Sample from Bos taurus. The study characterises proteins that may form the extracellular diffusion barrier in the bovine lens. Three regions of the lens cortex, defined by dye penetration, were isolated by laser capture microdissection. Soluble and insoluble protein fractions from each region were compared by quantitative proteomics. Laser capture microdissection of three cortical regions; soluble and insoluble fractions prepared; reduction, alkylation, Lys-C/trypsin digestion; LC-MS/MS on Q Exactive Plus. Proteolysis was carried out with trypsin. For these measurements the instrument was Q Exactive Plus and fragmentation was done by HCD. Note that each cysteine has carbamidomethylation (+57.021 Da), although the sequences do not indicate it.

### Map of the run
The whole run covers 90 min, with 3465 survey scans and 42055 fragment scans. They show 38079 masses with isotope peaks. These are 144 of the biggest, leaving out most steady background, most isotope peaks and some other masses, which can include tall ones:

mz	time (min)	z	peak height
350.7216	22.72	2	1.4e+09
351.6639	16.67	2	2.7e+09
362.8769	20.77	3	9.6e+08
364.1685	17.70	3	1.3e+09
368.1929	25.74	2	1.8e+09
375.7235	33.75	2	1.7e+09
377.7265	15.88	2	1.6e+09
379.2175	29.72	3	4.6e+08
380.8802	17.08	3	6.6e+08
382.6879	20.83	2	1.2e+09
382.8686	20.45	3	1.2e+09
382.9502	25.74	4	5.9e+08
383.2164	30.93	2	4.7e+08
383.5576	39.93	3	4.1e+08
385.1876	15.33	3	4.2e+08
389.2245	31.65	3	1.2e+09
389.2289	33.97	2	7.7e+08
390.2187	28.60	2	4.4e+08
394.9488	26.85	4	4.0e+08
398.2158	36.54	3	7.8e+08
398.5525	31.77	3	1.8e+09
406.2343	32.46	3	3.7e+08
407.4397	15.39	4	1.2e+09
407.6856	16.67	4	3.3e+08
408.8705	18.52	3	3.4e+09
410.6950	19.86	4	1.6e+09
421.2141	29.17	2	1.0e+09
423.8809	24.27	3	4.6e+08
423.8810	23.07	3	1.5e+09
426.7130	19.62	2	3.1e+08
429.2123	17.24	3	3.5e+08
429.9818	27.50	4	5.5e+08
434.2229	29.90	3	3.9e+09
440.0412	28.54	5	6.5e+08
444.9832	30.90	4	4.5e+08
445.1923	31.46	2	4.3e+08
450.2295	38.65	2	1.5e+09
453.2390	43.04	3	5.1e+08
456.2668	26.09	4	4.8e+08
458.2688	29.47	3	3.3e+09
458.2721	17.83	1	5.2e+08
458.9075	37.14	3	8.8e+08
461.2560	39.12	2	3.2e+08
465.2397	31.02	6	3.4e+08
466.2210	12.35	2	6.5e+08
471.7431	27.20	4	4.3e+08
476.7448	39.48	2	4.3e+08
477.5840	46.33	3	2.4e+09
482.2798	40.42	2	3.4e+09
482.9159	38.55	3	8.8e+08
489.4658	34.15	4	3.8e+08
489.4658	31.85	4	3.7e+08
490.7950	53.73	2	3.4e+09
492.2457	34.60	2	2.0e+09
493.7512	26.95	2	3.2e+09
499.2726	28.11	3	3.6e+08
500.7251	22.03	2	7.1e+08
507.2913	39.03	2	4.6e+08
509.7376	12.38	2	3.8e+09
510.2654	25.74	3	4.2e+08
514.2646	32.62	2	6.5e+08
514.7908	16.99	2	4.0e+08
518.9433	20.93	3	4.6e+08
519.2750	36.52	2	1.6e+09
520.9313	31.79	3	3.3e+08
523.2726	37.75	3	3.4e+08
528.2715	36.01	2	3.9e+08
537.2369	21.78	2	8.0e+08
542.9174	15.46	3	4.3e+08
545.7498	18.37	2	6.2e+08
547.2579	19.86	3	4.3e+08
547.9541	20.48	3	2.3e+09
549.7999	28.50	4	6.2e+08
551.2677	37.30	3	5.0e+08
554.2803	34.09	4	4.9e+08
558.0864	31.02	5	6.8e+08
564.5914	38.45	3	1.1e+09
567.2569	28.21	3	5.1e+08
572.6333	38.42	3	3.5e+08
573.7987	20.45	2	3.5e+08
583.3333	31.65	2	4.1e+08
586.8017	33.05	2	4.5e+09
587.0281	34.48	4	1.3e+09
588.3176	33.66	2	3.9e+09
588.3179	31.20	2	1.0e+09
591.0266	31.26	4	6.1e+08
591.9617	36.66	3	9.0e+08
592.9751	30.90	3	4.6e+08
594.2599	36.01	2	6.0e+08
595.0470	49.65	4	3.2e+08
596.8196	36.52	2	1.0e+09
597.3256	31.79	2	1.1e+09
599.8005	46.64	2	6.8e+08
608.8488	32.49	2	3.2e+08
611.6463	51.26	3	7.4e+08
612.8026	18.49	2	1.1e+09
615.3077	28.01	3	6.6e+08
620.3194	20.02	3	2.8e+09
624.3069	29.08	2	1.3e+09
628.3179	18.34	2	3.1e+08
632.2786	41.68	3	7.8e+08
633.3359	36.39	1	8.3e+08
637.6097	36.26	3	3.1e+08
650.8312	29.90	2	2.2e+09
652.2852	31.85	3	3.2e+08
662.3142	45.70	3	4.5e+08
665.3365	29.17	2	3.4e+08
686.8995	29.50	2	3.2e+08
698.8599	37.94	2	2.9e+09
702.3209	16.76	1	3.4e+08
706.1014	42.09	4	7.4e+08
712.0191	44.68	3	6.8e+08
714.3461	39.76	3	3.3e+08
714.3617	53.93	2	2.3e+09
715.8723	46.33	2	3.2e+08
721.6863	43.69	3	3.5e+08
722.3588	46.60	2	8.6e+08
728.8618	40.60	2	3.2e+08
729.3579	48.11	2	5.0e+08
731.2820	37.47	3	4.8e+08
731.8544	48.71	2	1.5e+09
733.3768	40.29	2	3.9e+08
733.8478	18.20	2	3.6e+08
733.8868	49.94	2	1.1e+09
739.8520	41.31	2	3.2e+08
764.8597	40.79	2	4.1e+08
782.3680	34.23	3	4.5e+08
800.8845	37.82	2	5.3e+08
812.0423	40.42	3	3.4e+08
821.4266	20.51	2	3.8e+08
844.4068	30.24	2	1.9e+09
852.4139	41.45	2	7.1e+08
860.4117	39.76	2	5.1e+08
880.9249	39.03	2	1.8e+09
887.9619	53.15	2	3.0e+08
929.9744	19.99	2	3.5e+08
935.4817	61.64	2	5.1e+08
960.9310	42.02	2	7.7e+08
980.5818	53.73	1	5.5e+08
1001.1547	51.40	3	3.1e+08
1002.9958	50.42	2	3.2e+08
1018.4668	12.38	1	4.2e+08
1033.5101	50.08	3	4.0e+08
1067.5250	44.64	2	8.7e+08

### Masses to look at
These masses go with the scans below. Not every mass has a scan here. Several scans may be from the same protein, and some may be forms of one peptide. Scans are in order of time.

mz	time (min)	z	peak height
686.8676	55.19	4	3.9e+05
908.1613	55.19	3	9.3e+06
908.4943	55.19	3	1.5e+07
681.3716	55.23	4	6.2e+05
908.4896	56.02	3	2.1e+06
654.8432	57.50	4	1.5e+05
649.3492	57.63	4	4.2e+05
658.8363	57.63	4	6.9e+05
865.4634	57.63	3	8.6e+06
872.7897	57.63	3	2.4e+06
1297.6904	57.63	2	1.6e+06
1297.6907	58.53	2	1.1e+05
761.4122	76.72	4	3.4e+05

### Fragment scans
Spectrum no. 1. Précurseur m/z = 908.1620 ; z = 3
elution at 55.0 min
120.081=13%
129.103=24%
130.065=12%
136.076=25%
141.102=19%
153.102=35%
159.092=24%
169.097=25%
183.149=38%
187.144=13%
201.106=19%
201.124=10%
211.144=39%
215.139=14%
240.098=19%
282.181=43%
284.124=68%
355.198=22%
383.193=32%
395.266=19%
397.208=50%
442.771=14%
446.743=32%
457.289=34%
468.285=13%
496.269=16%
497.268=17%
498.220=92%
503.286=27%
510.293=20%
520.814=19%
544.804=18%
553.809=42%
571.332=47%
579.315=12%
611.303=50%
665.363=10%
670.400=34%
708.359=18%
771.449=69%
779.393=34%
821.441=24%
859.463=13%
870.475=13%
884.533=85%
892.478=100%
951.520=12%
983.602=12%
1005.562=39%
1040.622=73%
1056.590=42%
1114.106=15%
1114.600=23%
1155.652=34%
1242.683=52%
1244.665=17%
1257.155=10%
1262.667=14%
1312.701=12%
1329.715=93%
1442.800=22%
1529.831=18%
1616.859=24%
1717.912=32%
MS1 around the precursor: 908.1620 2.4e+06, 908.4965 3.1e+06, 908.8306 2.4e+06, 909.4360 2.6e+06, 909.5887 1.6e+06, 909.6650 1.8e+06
Sequence: IPADVDPLAITSSLSSDGVLTVNGPRK
Probability correct: 80%
Also possible: PIADVDPLAITSSLSSDGVLTVNGPRK 20%
Two adjacent residues could be the other way round.
Source protein: Alpha-crystallin B chain (CRYAB, P02510), if the peptide is right
Annotation for the leading candidate: 892.478 (b9) | 1329.715 (y13) | 498.220 (int. PADVD) | 884.533 (y8) | 1040.622 (y10) | 771.449 (y7) | 284.124 (int. PAD) | 1242.683 (y12) | 611.303 (b6) | 397.208 (b4) | 571.332 (y5) | 282.181 (b3) | 1056.590 (y21²⁺) | 211.144 (b2) | 1005.562 (b10) | 183.149 (a2) | 457.289 (y4) | 670.400 (y6) | 1155.652 (y11) | 1717.912 (y17) | 383.193 (int. PADV) | 169.097 (int. PA) | 1616.859 (y16) | 821.441 (b8) | 129.103 (y1-H2O) | 1114.600 (y22²⁺ isotope) | 1442.800 (y14) | 141.102 (int. PA-CO) | 520.814 (y10²⁺) | 395.266 (int. PLAI) | 1529.831 (y15) | 708.359 (b7) | 1114.106 (y22²⁺) | 442.771 (y8²⁺) | 215.139 (int. IT) | 1262.667 (b13-H2O) | 187.144 (int. IT-CO) | 859.463 (y17²⁺) | 983.602 (y9) | 951.520 (y19²⁺) | 201.124 (int. SL) | 665.363 (y13²⁺)

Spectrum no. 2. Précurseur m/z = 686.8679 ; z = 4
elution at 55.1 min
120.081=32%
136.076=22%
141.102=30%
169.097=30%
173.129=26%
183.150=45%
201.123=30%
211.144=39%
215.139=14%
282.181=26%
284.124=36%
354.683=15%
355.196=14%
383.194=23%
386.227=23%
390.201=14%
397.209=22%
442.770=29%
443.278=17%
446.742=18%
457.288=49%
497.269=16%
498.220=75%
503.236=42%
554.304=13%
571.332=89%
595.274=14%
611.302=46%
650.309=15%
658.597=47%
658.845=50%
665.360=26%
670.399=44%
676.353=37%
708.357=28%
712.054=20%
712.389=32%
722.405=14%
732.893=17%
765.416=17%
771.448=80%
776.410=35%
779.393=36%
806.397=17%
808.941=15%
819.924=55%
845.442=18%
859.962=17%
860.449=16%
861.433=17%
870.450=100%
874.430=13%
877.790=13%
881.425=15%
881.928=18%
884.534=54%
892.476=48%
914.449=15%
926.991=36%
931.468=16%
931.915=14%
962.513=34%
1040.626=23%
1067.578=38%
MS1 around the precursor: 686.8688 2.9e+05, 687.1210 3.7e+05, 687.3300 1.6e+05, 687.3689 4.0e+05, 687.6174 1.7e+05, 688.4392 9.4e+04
Sequence: IPADVDPLAITSSLSSDGVLTVNGPRK with a sodium ion in place of a proton (+21.982 Da) (unlocalised)
Probability correct: 90%
Source protein: Alpha-crystallin B chain (CRYAB, P02510)
Annotation: 870.450 (y17²⁺) | 571.332 (y5) | 771.448 (y7) | 498.220 (int. PADVD) | 819.924 (y16²⁺) | 884.534 (y8) | 658.845 (y26⁴⁺ isotope) | 457.288 (y4) | 892.476 (b9) | 658.597 (y26⁴⁺) | 611.302 (b6) | 183.150 (a2) | 670.399 (y6) | 211.144 (b2) | 1067.578 (y21²⁺) | 676.353 (y13²⁺) | 926.991 (y18²⁺) | 284.124 (int. PAD) | 776.410 (y15²⁺) | 962.513 (y19²⁺) | 712.389 (y21³⁺ isotope) | 169.097 (int. PA) | 141.102 (int. PA-CO) | 201.123 (int. SL) | 442.770 (y8²⁺) | 708.357 (b7) | 173.129 (int. SL-CO) | 282.181 (b3) | 1040.626 (y10) | 383.194 (int. PADV) | 386.227 (y7²⁺) | 397.209 (b4) | 712.054 (y21³⁺) | 845.442 (y25³⁺) | 732.893 (y14²⁺) | 215.139 (int. IT) | 595.274 (int. PADVDP) | 554.304 (y5-NH3) | 877.790 (y26³⁺)

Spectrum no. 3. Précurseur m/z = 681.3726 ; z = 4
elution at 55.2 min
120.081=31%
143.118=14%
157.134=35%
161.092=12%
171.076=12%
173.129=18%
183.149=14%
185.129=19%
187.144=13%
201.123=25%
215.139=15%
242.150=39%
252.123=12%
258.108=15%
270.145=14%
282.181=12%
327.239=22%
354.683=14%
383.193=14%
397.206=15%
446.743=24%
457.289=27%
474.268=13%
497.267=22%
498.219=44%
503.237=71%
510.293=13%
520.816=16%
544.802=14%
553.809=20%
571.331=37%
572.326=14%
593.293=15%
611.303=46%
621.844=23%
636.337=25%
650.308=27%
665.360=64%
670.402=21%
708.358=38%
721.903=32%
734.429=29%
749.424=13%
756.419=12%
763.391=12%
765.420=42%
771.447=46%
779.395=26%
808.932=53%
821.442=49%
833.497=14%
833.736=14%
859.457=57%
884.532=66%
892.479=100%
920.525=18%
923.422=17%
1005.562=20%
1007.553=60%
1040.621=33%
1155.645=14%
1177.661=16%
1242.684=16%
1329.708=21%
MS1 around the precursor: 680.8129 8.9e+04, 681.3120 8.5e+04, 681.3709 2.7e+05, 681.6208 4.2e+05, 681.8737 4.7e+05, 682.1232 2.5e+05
Compared with scan 2, this peptide measures about 21.98 Da lighter. Recurring here: that scan's b7, b9, y4, y5, y6, y7, y8 and y10. Moved by the same mass, divided by the ion's charge: that scan's y13²⁺ to 665.360, y14²⁺ to 721.903, y15²⁺ to 765.420, y16²⁺ to 808.932, y17²⁺ to 859.457.
Sequence: IPADVDPLAITSSLSSDGVLTVNGPRK
Probability correct: 90%
Also possible: PIADVDPLAITSSLSSDGVLTVNGPRK 5%
Two adjacent residues could be the other way round.
Source protein: Alpha-crystallin B chain (CRYAB, P02510)
Annotation for the leading candidate: 892.479 (b9) | 884.532 (y8) | 665.360 (y13²⁺) | 859.457 (y17²⁺) | 808.932 (y16²⁺) | 821.442 (b8) | 771.447 (y7) | 611.303 (b6) | 498.219 (int. PADVD) | 765.420 (y15²⁺) | 708.358 (b7) | 571.331 (y5) | 157.134 (int. LA-CO) | 1040.621 (y10) | 721.903 (y14²⁺) | 457.289 (y4) | 201.123 (int. SL) | 621.844 (y12²⁺) | 1329.708 (y13) | 670.402 (y6) | 1005.562 (b10) | 185.129 (int. LA) | 173.129 (int. SL-CO) | 1242.684 (y12) | 520.816 (y10²⁺) | 593.293 (b6-H2O) | 215.139 (int. IT) | 397.206 (b4) | 183.149 (a2) | 383.193 (int. PADV) | 1155.645 (y11) | 187.144 (int. IT-CO) | 282.181 (b3) | 756.419 (y15-H2O²⁺)
Probable second peptide in the scan: EAPFNNFNPSCLFPACR, 3+, precursor 680.98. Ions: 503.237 (y4) | 650.308 (y5) | 763.391 (y6) | 923.422 (y7)

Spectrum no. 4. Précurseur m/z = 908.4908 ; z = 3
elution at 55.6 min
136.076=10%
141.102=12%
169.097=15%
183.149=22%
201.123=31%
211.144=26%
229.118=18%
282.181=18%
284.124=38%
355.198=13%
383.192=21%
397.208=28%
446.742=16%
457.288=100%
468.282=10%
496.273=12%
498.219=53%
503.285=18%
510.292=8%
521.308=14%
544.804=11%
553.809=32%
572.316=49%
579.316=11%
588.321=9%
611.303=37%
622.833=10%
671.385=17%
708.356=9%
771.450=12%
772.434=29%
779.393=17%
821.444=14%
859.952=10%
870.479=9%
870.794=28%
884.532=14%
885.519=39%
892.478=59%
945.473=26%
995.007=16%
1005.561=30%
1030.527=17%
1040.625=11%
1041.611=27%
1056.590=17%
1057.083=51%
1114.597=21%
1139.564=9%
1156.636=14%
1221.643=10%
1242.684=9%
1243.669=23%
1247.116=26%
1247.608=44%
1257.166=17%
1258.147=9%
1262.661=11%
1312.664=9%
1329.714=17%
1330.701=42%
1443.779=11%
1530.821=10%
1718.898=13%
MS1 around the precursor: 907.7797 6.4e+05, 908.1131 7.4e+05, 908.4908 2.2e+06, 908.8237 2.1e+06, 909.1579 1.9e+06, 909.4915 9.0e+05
Against scan 3, this peptide measures about 0.99 Da heavier. Recurring here: that scan's b3, b4, b6, b7, b8, b9, b10 and y4. Shifted by that mass: that scan's y5 to 572.316, y6 to 671.385, y7 to 772.434, y8 to 885.519, y10 to 1041.611.
Sequence: IPADVDPLAITSSLSSDGVLTVN[Deamidated]GPRK
Probability correct: 90%
Also possible: PIADVDPLAITSSLSSDGVLTVN[Deamidated]GPRK 5%
Two adjacent residues could be the other way round.
Source protein: Alpha-crystallin B chain (CRYAB, P02510)
Annotation for the leading candidate: 457.288 (y4) | 892.478 (b9) | 498.219 (int. PADVD) | 1057.083 (y21²⁺) | 572.316 (y5) | 1330.701 (y13) | 885.519 (y8) | 284.124 (int. PAD) | 611.303 (b6) | 201.123 (int. SL) | 1005.561 (b10) | 772.434 (y7) | 397.208 (b4) | 870.794 (y26³⁺) | 1041.611 (y10) | 211.144 (b2) | 1243.669 (y12) | 183.149 (a2) | 383.192 (int. PADV) | 1114.597 (y22²⁺) | 282.181 (b3) | 1257.166 (y25²⁺) | 671.385 (y6) | 169.097 (int. PA) | 1156.636 (y11) | 521.308 (y10²⁺) | 821.444 (b8) | 1718.898 (y17) | 496.273 (b5) | 141.102 (int. PA-CO) | 1262.661 (b13-H2O) | 1443.779 (y14) | 468.282 (a5) | 1221.643 (y24²⁺) | 859.952 (y17²⁺) | 1530.821 (y15) | 708.356 (b7)

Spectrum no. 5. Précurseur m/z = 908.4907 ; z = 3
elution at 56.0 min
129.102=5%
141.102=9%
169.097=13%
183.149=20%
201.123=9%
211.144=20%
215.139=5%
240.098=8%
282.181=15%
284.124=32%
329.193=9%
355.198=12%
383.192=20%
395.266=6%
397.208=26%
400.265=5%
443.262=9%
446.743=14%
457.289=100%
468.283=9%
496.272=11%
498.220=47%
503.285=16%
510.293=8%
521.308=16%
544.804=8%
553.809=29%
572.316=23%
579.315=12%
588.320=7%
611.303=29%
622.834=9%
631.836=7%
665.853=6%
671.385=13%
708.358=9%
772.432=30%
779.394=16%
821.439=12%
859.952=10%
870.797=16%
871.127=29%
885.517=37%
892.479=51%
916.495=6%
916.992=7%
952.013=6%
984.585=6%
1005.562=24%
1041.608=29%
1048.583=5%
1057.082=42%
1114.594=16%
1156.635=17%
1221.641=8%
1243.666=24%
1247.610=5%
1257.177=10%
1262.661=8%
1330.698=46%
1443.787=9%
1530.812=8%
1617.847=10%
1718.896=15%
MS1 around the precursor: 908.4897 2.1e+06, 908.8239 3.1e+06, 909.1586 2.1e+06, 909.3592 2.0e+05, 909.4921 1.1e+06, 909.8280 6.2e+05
Same precursor as scan 4 and at about the same time. The peaks in common include that scan's y14, y15, y17, y17²⁺, y21²⁺, y22²⁺, y24²⁺ and y26³⁺.
Sequence: IPADVDPLAITSSLSSDGVLTVN[Deamidated]GPRK
Probability correct: 90%
Also possible: PIADVDPLAITSSLSSDGVLTVN[Deamidated]GPRK 5%
Two adjacent residues could be the other way round.
Source protein: Alpha-crystallin B chain (CRYAB, P02510)
Annotation for the leading candidate: 457.289 (y4) | 892.479 (b9) | 498.220 (int. PADVD) | 1330.698 (y13) | 1057.082 (y21²⁺) | 885.517 (y8) | 284.124 (int. PAD) | 772.432 (y7) | 611.303 (b6) | 871.127 (y26³⁺ isotope) | 1041.608 (y10) | 397.208 (b4) | 1005.562 (b10) | 1243.666 (y12) | 572.316 (y5) | 183.149 (a2) | 211.144 (b2) | 383.192 (int. PADV) | 1156.635 (y11) | 870.797 (y26³⁺) | 1114.594 (y22²⁺) | 521.308 (y10²⁺) | 1718.896 (y17) | 282.181 (b3) | 169.097 (int. PA) | 671.385 (y6) | 821.439 (b8) | 1617.847 (y16) | 859.952 (y17²⁺) | 443.262 (y8²⁺) | 1443.787 (y14) | 141.102 (int. PA-CO) | 201.123 (int. SL) | 708.358 (b7) | 1530.812 (y15) | 1262.661 (b13-H2O) | 1221.641 (y24²⁺) | 916.992 (y18²⁺ isotope) | 395.266 (int. PLAI) | 952.013 (y19²⁺) | 984.585 (y9) | 665.853 (y13²⁺) | 916.495 (y18²⁺) | 215.139 (int. IT) | 129.102 (y1-H2O) | 400.265 (y3)

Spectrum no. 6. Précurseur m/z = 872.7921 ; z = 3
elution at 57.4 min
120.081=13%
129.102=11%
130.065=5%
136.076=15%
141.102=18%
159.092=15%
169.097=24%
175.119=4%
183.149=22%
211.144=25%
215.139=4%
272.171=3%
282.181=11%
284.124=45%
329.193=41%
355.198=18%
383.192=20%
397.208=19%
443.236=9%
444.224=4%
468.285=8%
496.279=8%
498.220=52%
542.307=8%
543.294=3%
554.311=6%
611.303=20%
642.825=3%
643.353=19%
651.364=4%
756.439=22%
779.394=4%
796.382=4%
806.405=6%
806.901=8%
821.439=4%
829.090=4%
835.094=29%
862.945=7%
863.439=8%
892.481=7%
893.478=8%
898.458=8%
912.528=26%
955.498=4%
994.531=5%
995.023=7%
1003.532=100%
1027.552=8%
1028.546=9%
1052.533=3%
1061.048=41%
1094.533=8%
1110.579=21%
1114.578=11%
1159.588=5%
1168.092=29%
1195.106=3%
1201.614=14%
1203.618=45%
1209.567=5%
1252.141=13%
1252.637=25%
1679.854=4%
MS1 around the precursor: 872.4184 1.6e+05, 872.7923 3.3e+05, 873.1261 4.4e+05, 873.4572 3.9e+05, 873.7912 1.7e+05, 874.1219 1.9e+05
Sequence: unidentified

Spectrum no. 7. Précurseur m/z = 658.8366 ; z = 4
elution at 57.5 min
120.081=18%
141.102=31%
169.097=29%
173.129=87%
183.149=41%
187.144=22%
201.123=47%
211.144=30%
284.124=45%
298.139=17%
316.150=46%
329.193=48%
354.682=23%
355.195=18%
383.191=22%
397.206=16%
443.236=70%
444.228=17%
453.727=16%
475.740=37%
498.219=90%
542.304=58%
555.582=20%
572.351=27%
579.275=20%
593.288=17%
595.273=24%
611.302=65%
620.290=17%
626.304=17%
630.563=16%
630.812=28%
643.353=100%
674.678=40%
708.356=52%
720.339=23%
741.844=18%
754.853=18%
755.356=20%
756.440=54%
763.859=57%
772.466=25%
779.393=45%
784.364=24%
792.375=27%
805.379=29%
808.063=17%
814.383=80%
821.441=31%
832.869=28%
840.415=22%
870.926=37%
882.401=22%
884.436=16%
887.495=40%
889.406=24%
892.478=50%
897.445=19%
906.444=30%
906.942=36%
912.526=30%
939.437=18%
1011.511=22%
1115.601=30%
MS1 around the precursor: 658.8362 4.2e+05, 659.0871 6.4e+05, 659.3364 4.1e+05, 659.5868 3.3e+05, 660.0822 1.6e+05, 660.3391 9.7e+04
Relative to scan 3, the neutral mass is about 90.14 Da lighter. Recurring here: scan 3's b4, b6, b7, b8 and b9. Shifted by that mass, divided by the ion's charge: that scan's y13²⁺ to 620.290 (y12²⁺ here), y16²⁺ to 763.859 (y15²⁺ here), y17²⁺ to 814.383 (y16²⁺ here).
Sequence: IPADVDPLAITSSLSSDGVLTVNGPR with a potassium ion in place of a proton (+37.956 Da); the site is not settled
Probability correct: 90%
Source protein: Alpha-crystallin B chain (CRYAB, P02510)
Annotation: 643.353 (y6) | 498.219 (int. PADVD) | 173.129 (int. SL-CO) | 814.383 (y16²⁺) | 443.236 (y4) | 611.302 (b6) | 542.304 (y5) | 763.859 (y15²⁺) | 756.440 (y7) | 708.356 (b7) | 892.478 (b9) | 329.193 (y3) | 201.123 (int. SL) | 284.124 (int. PAD) | 183.149 (a2) | 870.926 (y17²⁺) | 906.942 (y18²⁺ isotope) | 821.441 (b8) | 141.102 (int. PA-CO) | 211.144 (b2) | 912.526 (y9) | 906.444 (y18²⁺) | 805.379 (y16-H2O²⁺) | 169.097 (int. PA) | 630.812 (y25⁴⁺ isotope) | 595.273 (int. PADVDP) | 1011.511 (y20²⁺) | 383.191 (int. PADV) | 755.356 (y15-NH3²⁺) | 897.445 (y18-H2O²⁺) | 754.853 (y15-H2O²⁺) | 593.288 (b6-H2O) | 620.290 (y12²⁺) | 397.206 (b4) | 630.563 (y25⁴⁺)

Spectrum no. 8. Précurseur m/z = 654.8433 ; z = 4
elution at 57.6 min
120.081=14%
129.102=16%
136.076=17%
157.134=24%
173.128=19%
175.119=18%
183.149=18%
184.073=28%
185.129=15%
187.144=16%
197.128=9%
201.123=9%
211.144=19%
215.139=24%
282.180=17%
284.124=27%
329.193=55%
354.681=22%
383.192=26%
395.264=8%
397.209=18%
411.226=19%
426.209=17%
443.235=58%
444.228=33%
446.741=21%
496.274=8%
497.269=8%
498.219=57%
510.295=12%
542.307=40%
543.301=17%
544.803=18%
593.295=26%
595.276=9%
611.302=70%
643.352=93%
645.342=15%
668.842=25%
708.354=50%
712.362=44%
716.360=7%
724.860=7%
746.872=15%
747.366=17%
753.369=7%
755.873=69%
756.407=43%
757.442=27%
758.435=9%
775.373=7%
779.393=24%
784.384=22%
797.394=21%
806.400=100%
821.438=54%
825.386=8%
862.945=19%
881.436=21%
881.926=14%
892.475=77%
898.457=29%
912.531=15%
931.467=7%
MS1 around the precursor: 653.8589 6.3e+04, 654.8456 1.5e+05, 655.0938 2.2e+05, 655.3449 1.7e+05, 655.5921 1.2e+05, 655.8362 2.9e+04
Relative to scan 2, the neutral mass is about 128.10 Da lighter. Shared peaks include that scan's b2, b3, b4, b6, b7 and b9. Moved by the same mass: scan 2's y4 to 329.193 (y3 here), y5 to 443.235 (y4 here), y6 to 542.307 (y5 here), y7 to 643.352 (y6 here), y10 to 912.531 (y9 here).
Sequence: IPADVDPLAITSSLSSDGVLTVNGPR with a sodium ion in place of a proton (+21.982 Da); the site is not settled
Probability correct: 90%
Source protein: Alpha-crystallin B chain (CRYAB, P02510)
Annotation: 806.400 (y16²⁺) | 643.352 (y6) | 892.475 (b9) | 611.302 (b6) | 755.873 (y15²⁺) | 443.235 (y4) | 498.219 (int. PADVD) | 329.193 (y3) | 821.438 (b8) | 708.354 (b7) | 712.362 (y14²⁺) | 542.307 (y5) | 898.457 (y18²⁺) | 284.124 (int. PAD) | 383.192 (int. PADV) | 593.295 (b6-H2O) | 668.842 (y13²⁺) | 215.139 (int. IT) | 157.134 (int. LA-CO) | 797.394 (y16-H2O²⁺) | 211.144 (b2) | 173.128 (int. SL-CO) | 862.945 (y17²⁺) | 183.149 (a2) | 175.119 (y1) | 397.209 (b4) | 282.180 (b3) | 426.209 (y4-NH3) | 747.366 (y15-NH3²⁺) | 187.144 (int. IT-CO) | 185.129 (int. LA) | 912.531 (y9) | 746.872 (y15-H2O²⁺) | 201.123 (int. SL) | 197.128 (int. IT-H2O) | 496.274 (b5) | 395.264 (int. PLAI)

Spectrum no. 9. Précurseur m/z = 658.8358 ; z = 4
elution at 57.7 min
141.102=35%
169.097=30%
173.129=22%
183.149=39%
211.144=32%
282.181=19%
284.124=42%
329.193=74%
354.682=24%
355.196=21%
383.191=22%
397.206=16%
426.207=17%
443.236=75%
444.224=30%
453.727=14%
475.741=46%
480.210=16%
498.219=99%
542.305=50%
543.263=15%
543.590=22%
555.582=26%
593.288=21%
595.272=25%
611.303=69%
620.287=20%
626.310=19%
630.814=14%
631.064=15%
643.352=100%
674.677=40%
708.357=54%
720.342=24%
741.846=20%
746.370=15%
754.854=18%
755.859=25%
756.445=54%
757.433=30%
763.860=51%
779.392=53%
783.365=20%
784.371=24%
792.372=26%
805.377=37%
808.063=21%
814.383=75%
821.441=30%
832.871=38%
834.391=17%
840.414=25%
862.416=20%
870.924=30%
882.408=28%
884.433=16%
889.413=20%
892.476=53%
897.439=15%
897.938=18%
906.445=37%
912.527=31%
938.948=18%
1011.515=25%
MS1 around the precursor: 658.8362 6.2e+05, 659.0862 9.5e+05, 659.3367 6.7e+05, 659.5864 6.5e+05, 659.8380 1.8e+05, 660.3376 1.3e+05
Same precursor as scan 7 and at about the same time. A modification may sit on another residue here, which would move the fragments between the two sites. Shared peaks include scan 7's y6, y9, y12²⁺, y15²⁺, y16²⁺, y17²⁺, y18²⁺ and y20²⁺.
Sequence: IPADVDPLAITSSLSSDGVLTVNGPR with a calcium ion in place of two protons (+37.947 Da) (unlocalised)
Probability correct: 90%
Source protein: Alpha-crystallin B chain (CRYAB, P02510)
Annotation: 643.352 (y6) | 498.219 (int. PADVD) | 443.236 (y4) | 814.383 (y16²⁺) | 329.193 (y3) | 611.303 (b6) | 708.357 (b7) | 892.476 (b9) | 763.860 (y15²⁺) | 542.305 (y5) | 284.124 (int. PAD) | 183.149 (a2) | 906.445 (y18²⁺) | 805.377 (y16-H2O²⁺) | 141.102 (int. PA-CO) | 211.144 (b2) | 912.527 (y9) | 169.097 (int. PA) | 821.441 (b8) | 870.924 (y17²⁺) | 595.272 (int. PADVDP) | 1011.515 (y20²⁺) | 720.342 (y14²⁺) | 383.191 (int. PADV) | 593.288 (b6-H2O) | 862.416 (y17-NH3²⁺) | 620.287 (y12²⁺) | 282.181 (b3) | 754.854 (y15-H2O²⁺) | 897.938 (y18-NH3²⁺) | 426.207 (y4-NH3) | 397.206 (b4) | 897.439 (y18-H2O²⁺)

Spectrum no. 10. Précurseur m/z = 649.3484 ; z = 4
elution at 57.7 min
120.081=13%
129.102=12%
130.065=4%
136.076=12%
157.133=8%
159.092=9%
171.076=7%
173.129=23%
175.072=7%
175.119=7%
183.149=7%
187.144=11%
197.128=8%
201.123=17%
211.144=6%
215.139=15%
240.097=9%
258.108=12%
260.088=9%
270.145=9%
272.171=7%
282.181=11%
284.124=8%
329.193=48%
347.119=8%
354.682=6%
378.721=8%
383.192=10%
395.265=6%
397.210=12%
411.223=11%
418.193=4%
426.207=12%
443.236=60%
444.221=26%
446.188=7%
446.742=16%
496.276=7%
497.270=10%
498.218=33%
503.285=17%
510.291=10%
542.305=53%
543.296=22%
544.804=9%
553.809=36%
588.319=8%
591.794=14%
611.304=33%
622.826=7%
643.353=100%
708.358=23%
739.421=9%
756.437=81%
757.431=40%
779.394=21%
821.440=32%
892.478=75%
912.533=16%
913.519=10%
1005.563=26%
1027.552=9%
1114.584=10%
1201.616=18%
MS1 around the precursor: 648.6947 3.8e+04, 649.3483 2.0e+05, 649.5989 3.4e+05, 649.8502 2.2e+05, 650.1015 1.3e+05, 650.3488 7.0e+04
Relative to scan 8, this peptide measures about 21.98 Da lighter. Shared peaks include scan 8's b8, b9, y1, y3, y4, y5, y6 and y9.
Sequence: IPADVDPLAITSSLSSDGVLTVNGPR
Probability correct: 98%
Source protein: Alpha-crystallin B chain (CRYAB, P02510)
Annotation: 643.353 (y6) | 756.437 (y7) | 892.478 (b9) | 443.236 (y4) | 542.305 (y5) | 329.193 (y3) | 498.218 (int. PADVD) | 611.304 (b6) | 821.440 (b8) | 1005.563 (b10) | 708.358 (b7) | 173.129 (int. SL-CO) | 1201.616 (y12) | 201.123 (int. SL) | 912.533 (y9) | 215.139 (int. IT) | 426.207 (y4-NH3) | 397.210 (b4) | 282.181 (b3) | 187.144 (int. IT-CO) | 1114.584 (y11) | 383.192 (int. PADV) | 260.088 (int. SDG) | 1027.552 (y10) | 197.128 (int. IT-H2O) | 284.124 (int. PAD) | 378.721 (y7²⁺) | 347.119 (int. SSDG) | 175.119 (y1) | 272.171 (y2) | 496.276 (b5) | 183.149 (a2) | 175.072 (int. SS) | 395.265 (int. PLAI) | 211.144 (b2)

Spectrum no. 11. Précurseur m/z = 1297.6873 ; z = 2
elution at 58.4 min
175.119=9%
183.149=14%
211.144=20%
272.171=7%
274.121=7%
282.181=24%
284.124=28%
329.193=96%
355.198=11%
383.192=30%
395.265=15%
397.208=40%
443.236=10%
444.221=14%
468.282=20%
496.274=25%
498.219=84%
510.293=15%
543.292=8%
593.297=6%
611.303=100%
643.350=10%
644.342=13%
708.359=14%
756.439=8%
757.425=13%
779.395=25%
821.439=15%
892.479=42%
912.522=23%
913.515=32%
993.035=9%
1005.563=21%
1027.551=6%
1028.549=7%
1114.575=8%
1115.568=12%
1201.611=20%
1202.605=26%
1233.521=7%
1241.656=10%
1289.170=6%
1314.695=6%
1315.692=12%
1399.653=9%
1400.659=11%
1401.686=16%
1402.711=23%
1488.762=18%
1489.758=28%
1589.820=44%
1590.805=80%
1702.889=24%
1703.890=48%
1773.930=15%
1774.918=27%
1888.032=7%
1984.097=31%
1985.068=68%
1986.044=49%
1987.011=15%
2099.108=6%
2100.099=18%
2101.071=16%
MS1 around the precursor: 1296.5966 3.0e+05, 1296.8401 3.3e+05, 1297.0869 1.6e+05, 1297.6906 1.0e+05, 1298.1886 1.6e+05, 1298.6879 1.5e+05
Same neutral mass as scan 10, at another charge. The peaks in common include that scan's y3, y4, y6, y7, y9, y10, y11 and y12.
Sequence: IPADVDPLAITSSLSSDGVLTVNGPR
Probability correct: 99%
Source protein: Alpha-crystallin B chain (CRYAB, P02510)
Annotation: 611.303 (b6) | 329.193 (y3) | 498.219 (int. PADVD) | 1703.890 (y17 isotope) | 1589.820 (y16) | 892.479 (b9) | 397.208 (b4) | 1984.097 (y20) | 383.192 (int. PADV) | 1489.758 (y15 isotope) | 284.124 (int. PAD) | 1774.918 (y18 isotope) | 1202.605 (y12 isotope) | 496.274 (b5) | 1702.889 (y17) | 282.181 (b3) | 912.522 (y9) | 1005.563 (b10) | 1201.611 (y12) | 468.282 (a5) | 211.144 (b2) | 1488.762 (y15) | 395.265 (int. PLAI) | 821.439 (b8) | 1773.930 (y18) | 183.149 (a2) | 708.359 (b7) | 643.350 (y6) | 443.236 (y4) | 175.119 (y1) | 756.439 (y7) | 1114.575 (y11) | 1028.549 (y10 isotope) | 272.171 (y2) | 1027.551 (y10) | 593.297 (b6-H2O) | 1289.170 (precursor-NH3²⁺) | 1314.695 (y13) | 2099.108 (y21)

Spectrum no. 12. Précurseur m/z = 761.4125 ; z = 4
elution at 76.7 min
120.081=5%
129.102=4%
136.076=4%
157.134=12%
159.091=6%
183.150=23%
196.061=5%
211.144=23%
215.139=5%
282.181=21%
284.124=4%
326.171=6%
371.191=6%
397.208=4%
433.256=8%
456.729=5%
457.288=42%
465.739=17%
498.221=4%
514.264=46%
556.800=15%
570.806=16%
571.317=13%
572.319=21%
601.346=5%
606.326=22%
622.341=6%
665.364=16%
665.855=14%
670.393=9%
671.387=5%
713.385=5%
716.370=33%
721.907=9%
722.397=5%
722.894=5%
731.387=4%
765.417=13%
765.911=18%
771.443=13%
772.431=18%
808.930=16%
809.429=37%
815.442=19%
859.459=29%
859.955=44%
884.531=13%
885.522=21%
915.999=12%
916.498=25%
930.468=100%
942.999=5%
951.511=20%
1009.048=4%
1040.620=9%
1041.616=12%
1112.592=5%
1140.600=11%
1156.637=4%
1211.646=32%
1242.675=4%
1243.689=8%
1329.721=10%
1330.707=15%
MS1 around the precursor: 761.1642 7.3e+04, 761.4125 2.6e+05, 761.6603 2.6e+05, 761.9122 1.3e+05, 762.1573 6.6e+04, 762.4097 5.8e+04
Relative to scan 4, the neutral mass is about 319.17 Da heavier. Shared peaks include scan 4's y6, y7, y8, y10, y11, y12, y13 and y17²⁺. Moved by the same mass: scan 4's b3 to 601.346 (b5 here), b4 to 716.370 (b6 here), b5 to 815.442 (b7 here), b6 to 930.468 (b8 here), b8 to 1140.600 (b10 here).
Sequence: YRIPADVDPLAITSSLSSDGVLTVN[Deamidated]GPRK
Probability correct: 99%
Source protein: Alpha-crystallin B chain (CRYAB, P02510)
Annotation: 930.468 (b8) | 514.264 (b9²⁺) | 859.955 (y17²⁺) | 457.288 (y4) | 809.429 (y16²⁺) | 716.370 (b6) | 1211.646 (b11) | 916.498 (y18²⁺) | 183.150 (int. IP-CO) | 211.144 (int. IP) | 606.326 (b11²⁺) | 572.319 (y5) | 282.181 (int. IPA) | 885.522 (y8) | 815.442 (b7) | 772.431 (y7) | 765.911 (y15²⁺) | 465.739 (b8²⁺) | 570.806 (b10²⁺) | 1330.707 (y13) | 665.855 (y13²⁺) | 1041.616 (y10) | 1140.600 (b10) | 1243.689 (y12) | 433.256 (b3) | 622.341 (y12²⁺) | 326.171 (int. DPL) | 601.346 (b5) | 722.894 (y14²⁺ isotope) | 671.387 (y6) | 456.729 (b8-H2O²⁺) | 713.385 (b13²⁺) | 215.139 (int. IT) | 722.397 (y14²⁺) | 942.999 (y19-H2O²⁺) | 397.208 (int. IPAD) | 498.221 (int. PADVD) | 284.124 (int. PAD) | 1156.637 (y11) | 136.076 (imm Y) | 129.102 (y1-H2O)

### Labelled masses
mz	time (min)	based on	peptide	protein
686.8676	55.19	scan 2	IPADVDPLAITSSLSSDGVLTVNGPRK and a sodium ion in place of a proton (+21.982 Da), position not fixed by the fragments	CRYAB
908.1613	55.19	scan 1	IPADVDPLAITSSLSSDGVLTVNGPRK (uncertain)	CRYAB, if the peptide is right
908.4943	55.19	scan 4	IPADVDPLAITSSLSSDGVLTVN[Deamidated]GPRK	CRYAB
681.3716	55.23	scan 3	IPADVDPLAITSSLSSDGVLTVNGPRK	CRYAB
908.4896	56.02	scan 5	IPADVDPLAITSSLSSDGVLTVN[Deamidated]GPRK	CRYAB
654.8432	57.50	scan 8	IPADVDPLAITSSLSSDGVLTVNGPR with a sodium ion in place of a proton (+21.982 Da); the site is not settled	CRYAB
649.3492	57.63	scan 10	IPADVDPLAITSSLSSDGVLTVNGPR	CRYAB
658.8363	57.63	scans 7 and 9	IPADVDPLAITSSLSSDGVLTVNGPR plus a potassium ion in place of a proton (+37.956 Da), site not determined	CRYAB
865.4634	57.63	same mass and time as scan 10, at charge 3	IPADVDPLAITSSLSSDGVLTVNGPR	CRYAB
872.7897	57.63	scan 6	unknown	-
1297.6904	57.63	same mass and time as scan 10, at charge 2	IPADVDPLAITSSLSSDGVLTVNGPR	CRYAB
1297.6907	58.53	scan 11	IPADVDPLAITSSLSSDGVLTVNGPR	CRYAB
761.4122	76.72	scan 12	YRIPADVDPLAITSSLSSDGVLTVN[Deamidated]GPRK	CRYAB

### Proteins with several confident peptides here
- Scans 2, 3, 4, 5, 7, 8, 9, 10, 11 and 12: 3 peptides of Alpha-crystallin B chain (CRYAB, P02510). These scans cover residues 122-150 of its 175 residues. Scan 1 may belong here too.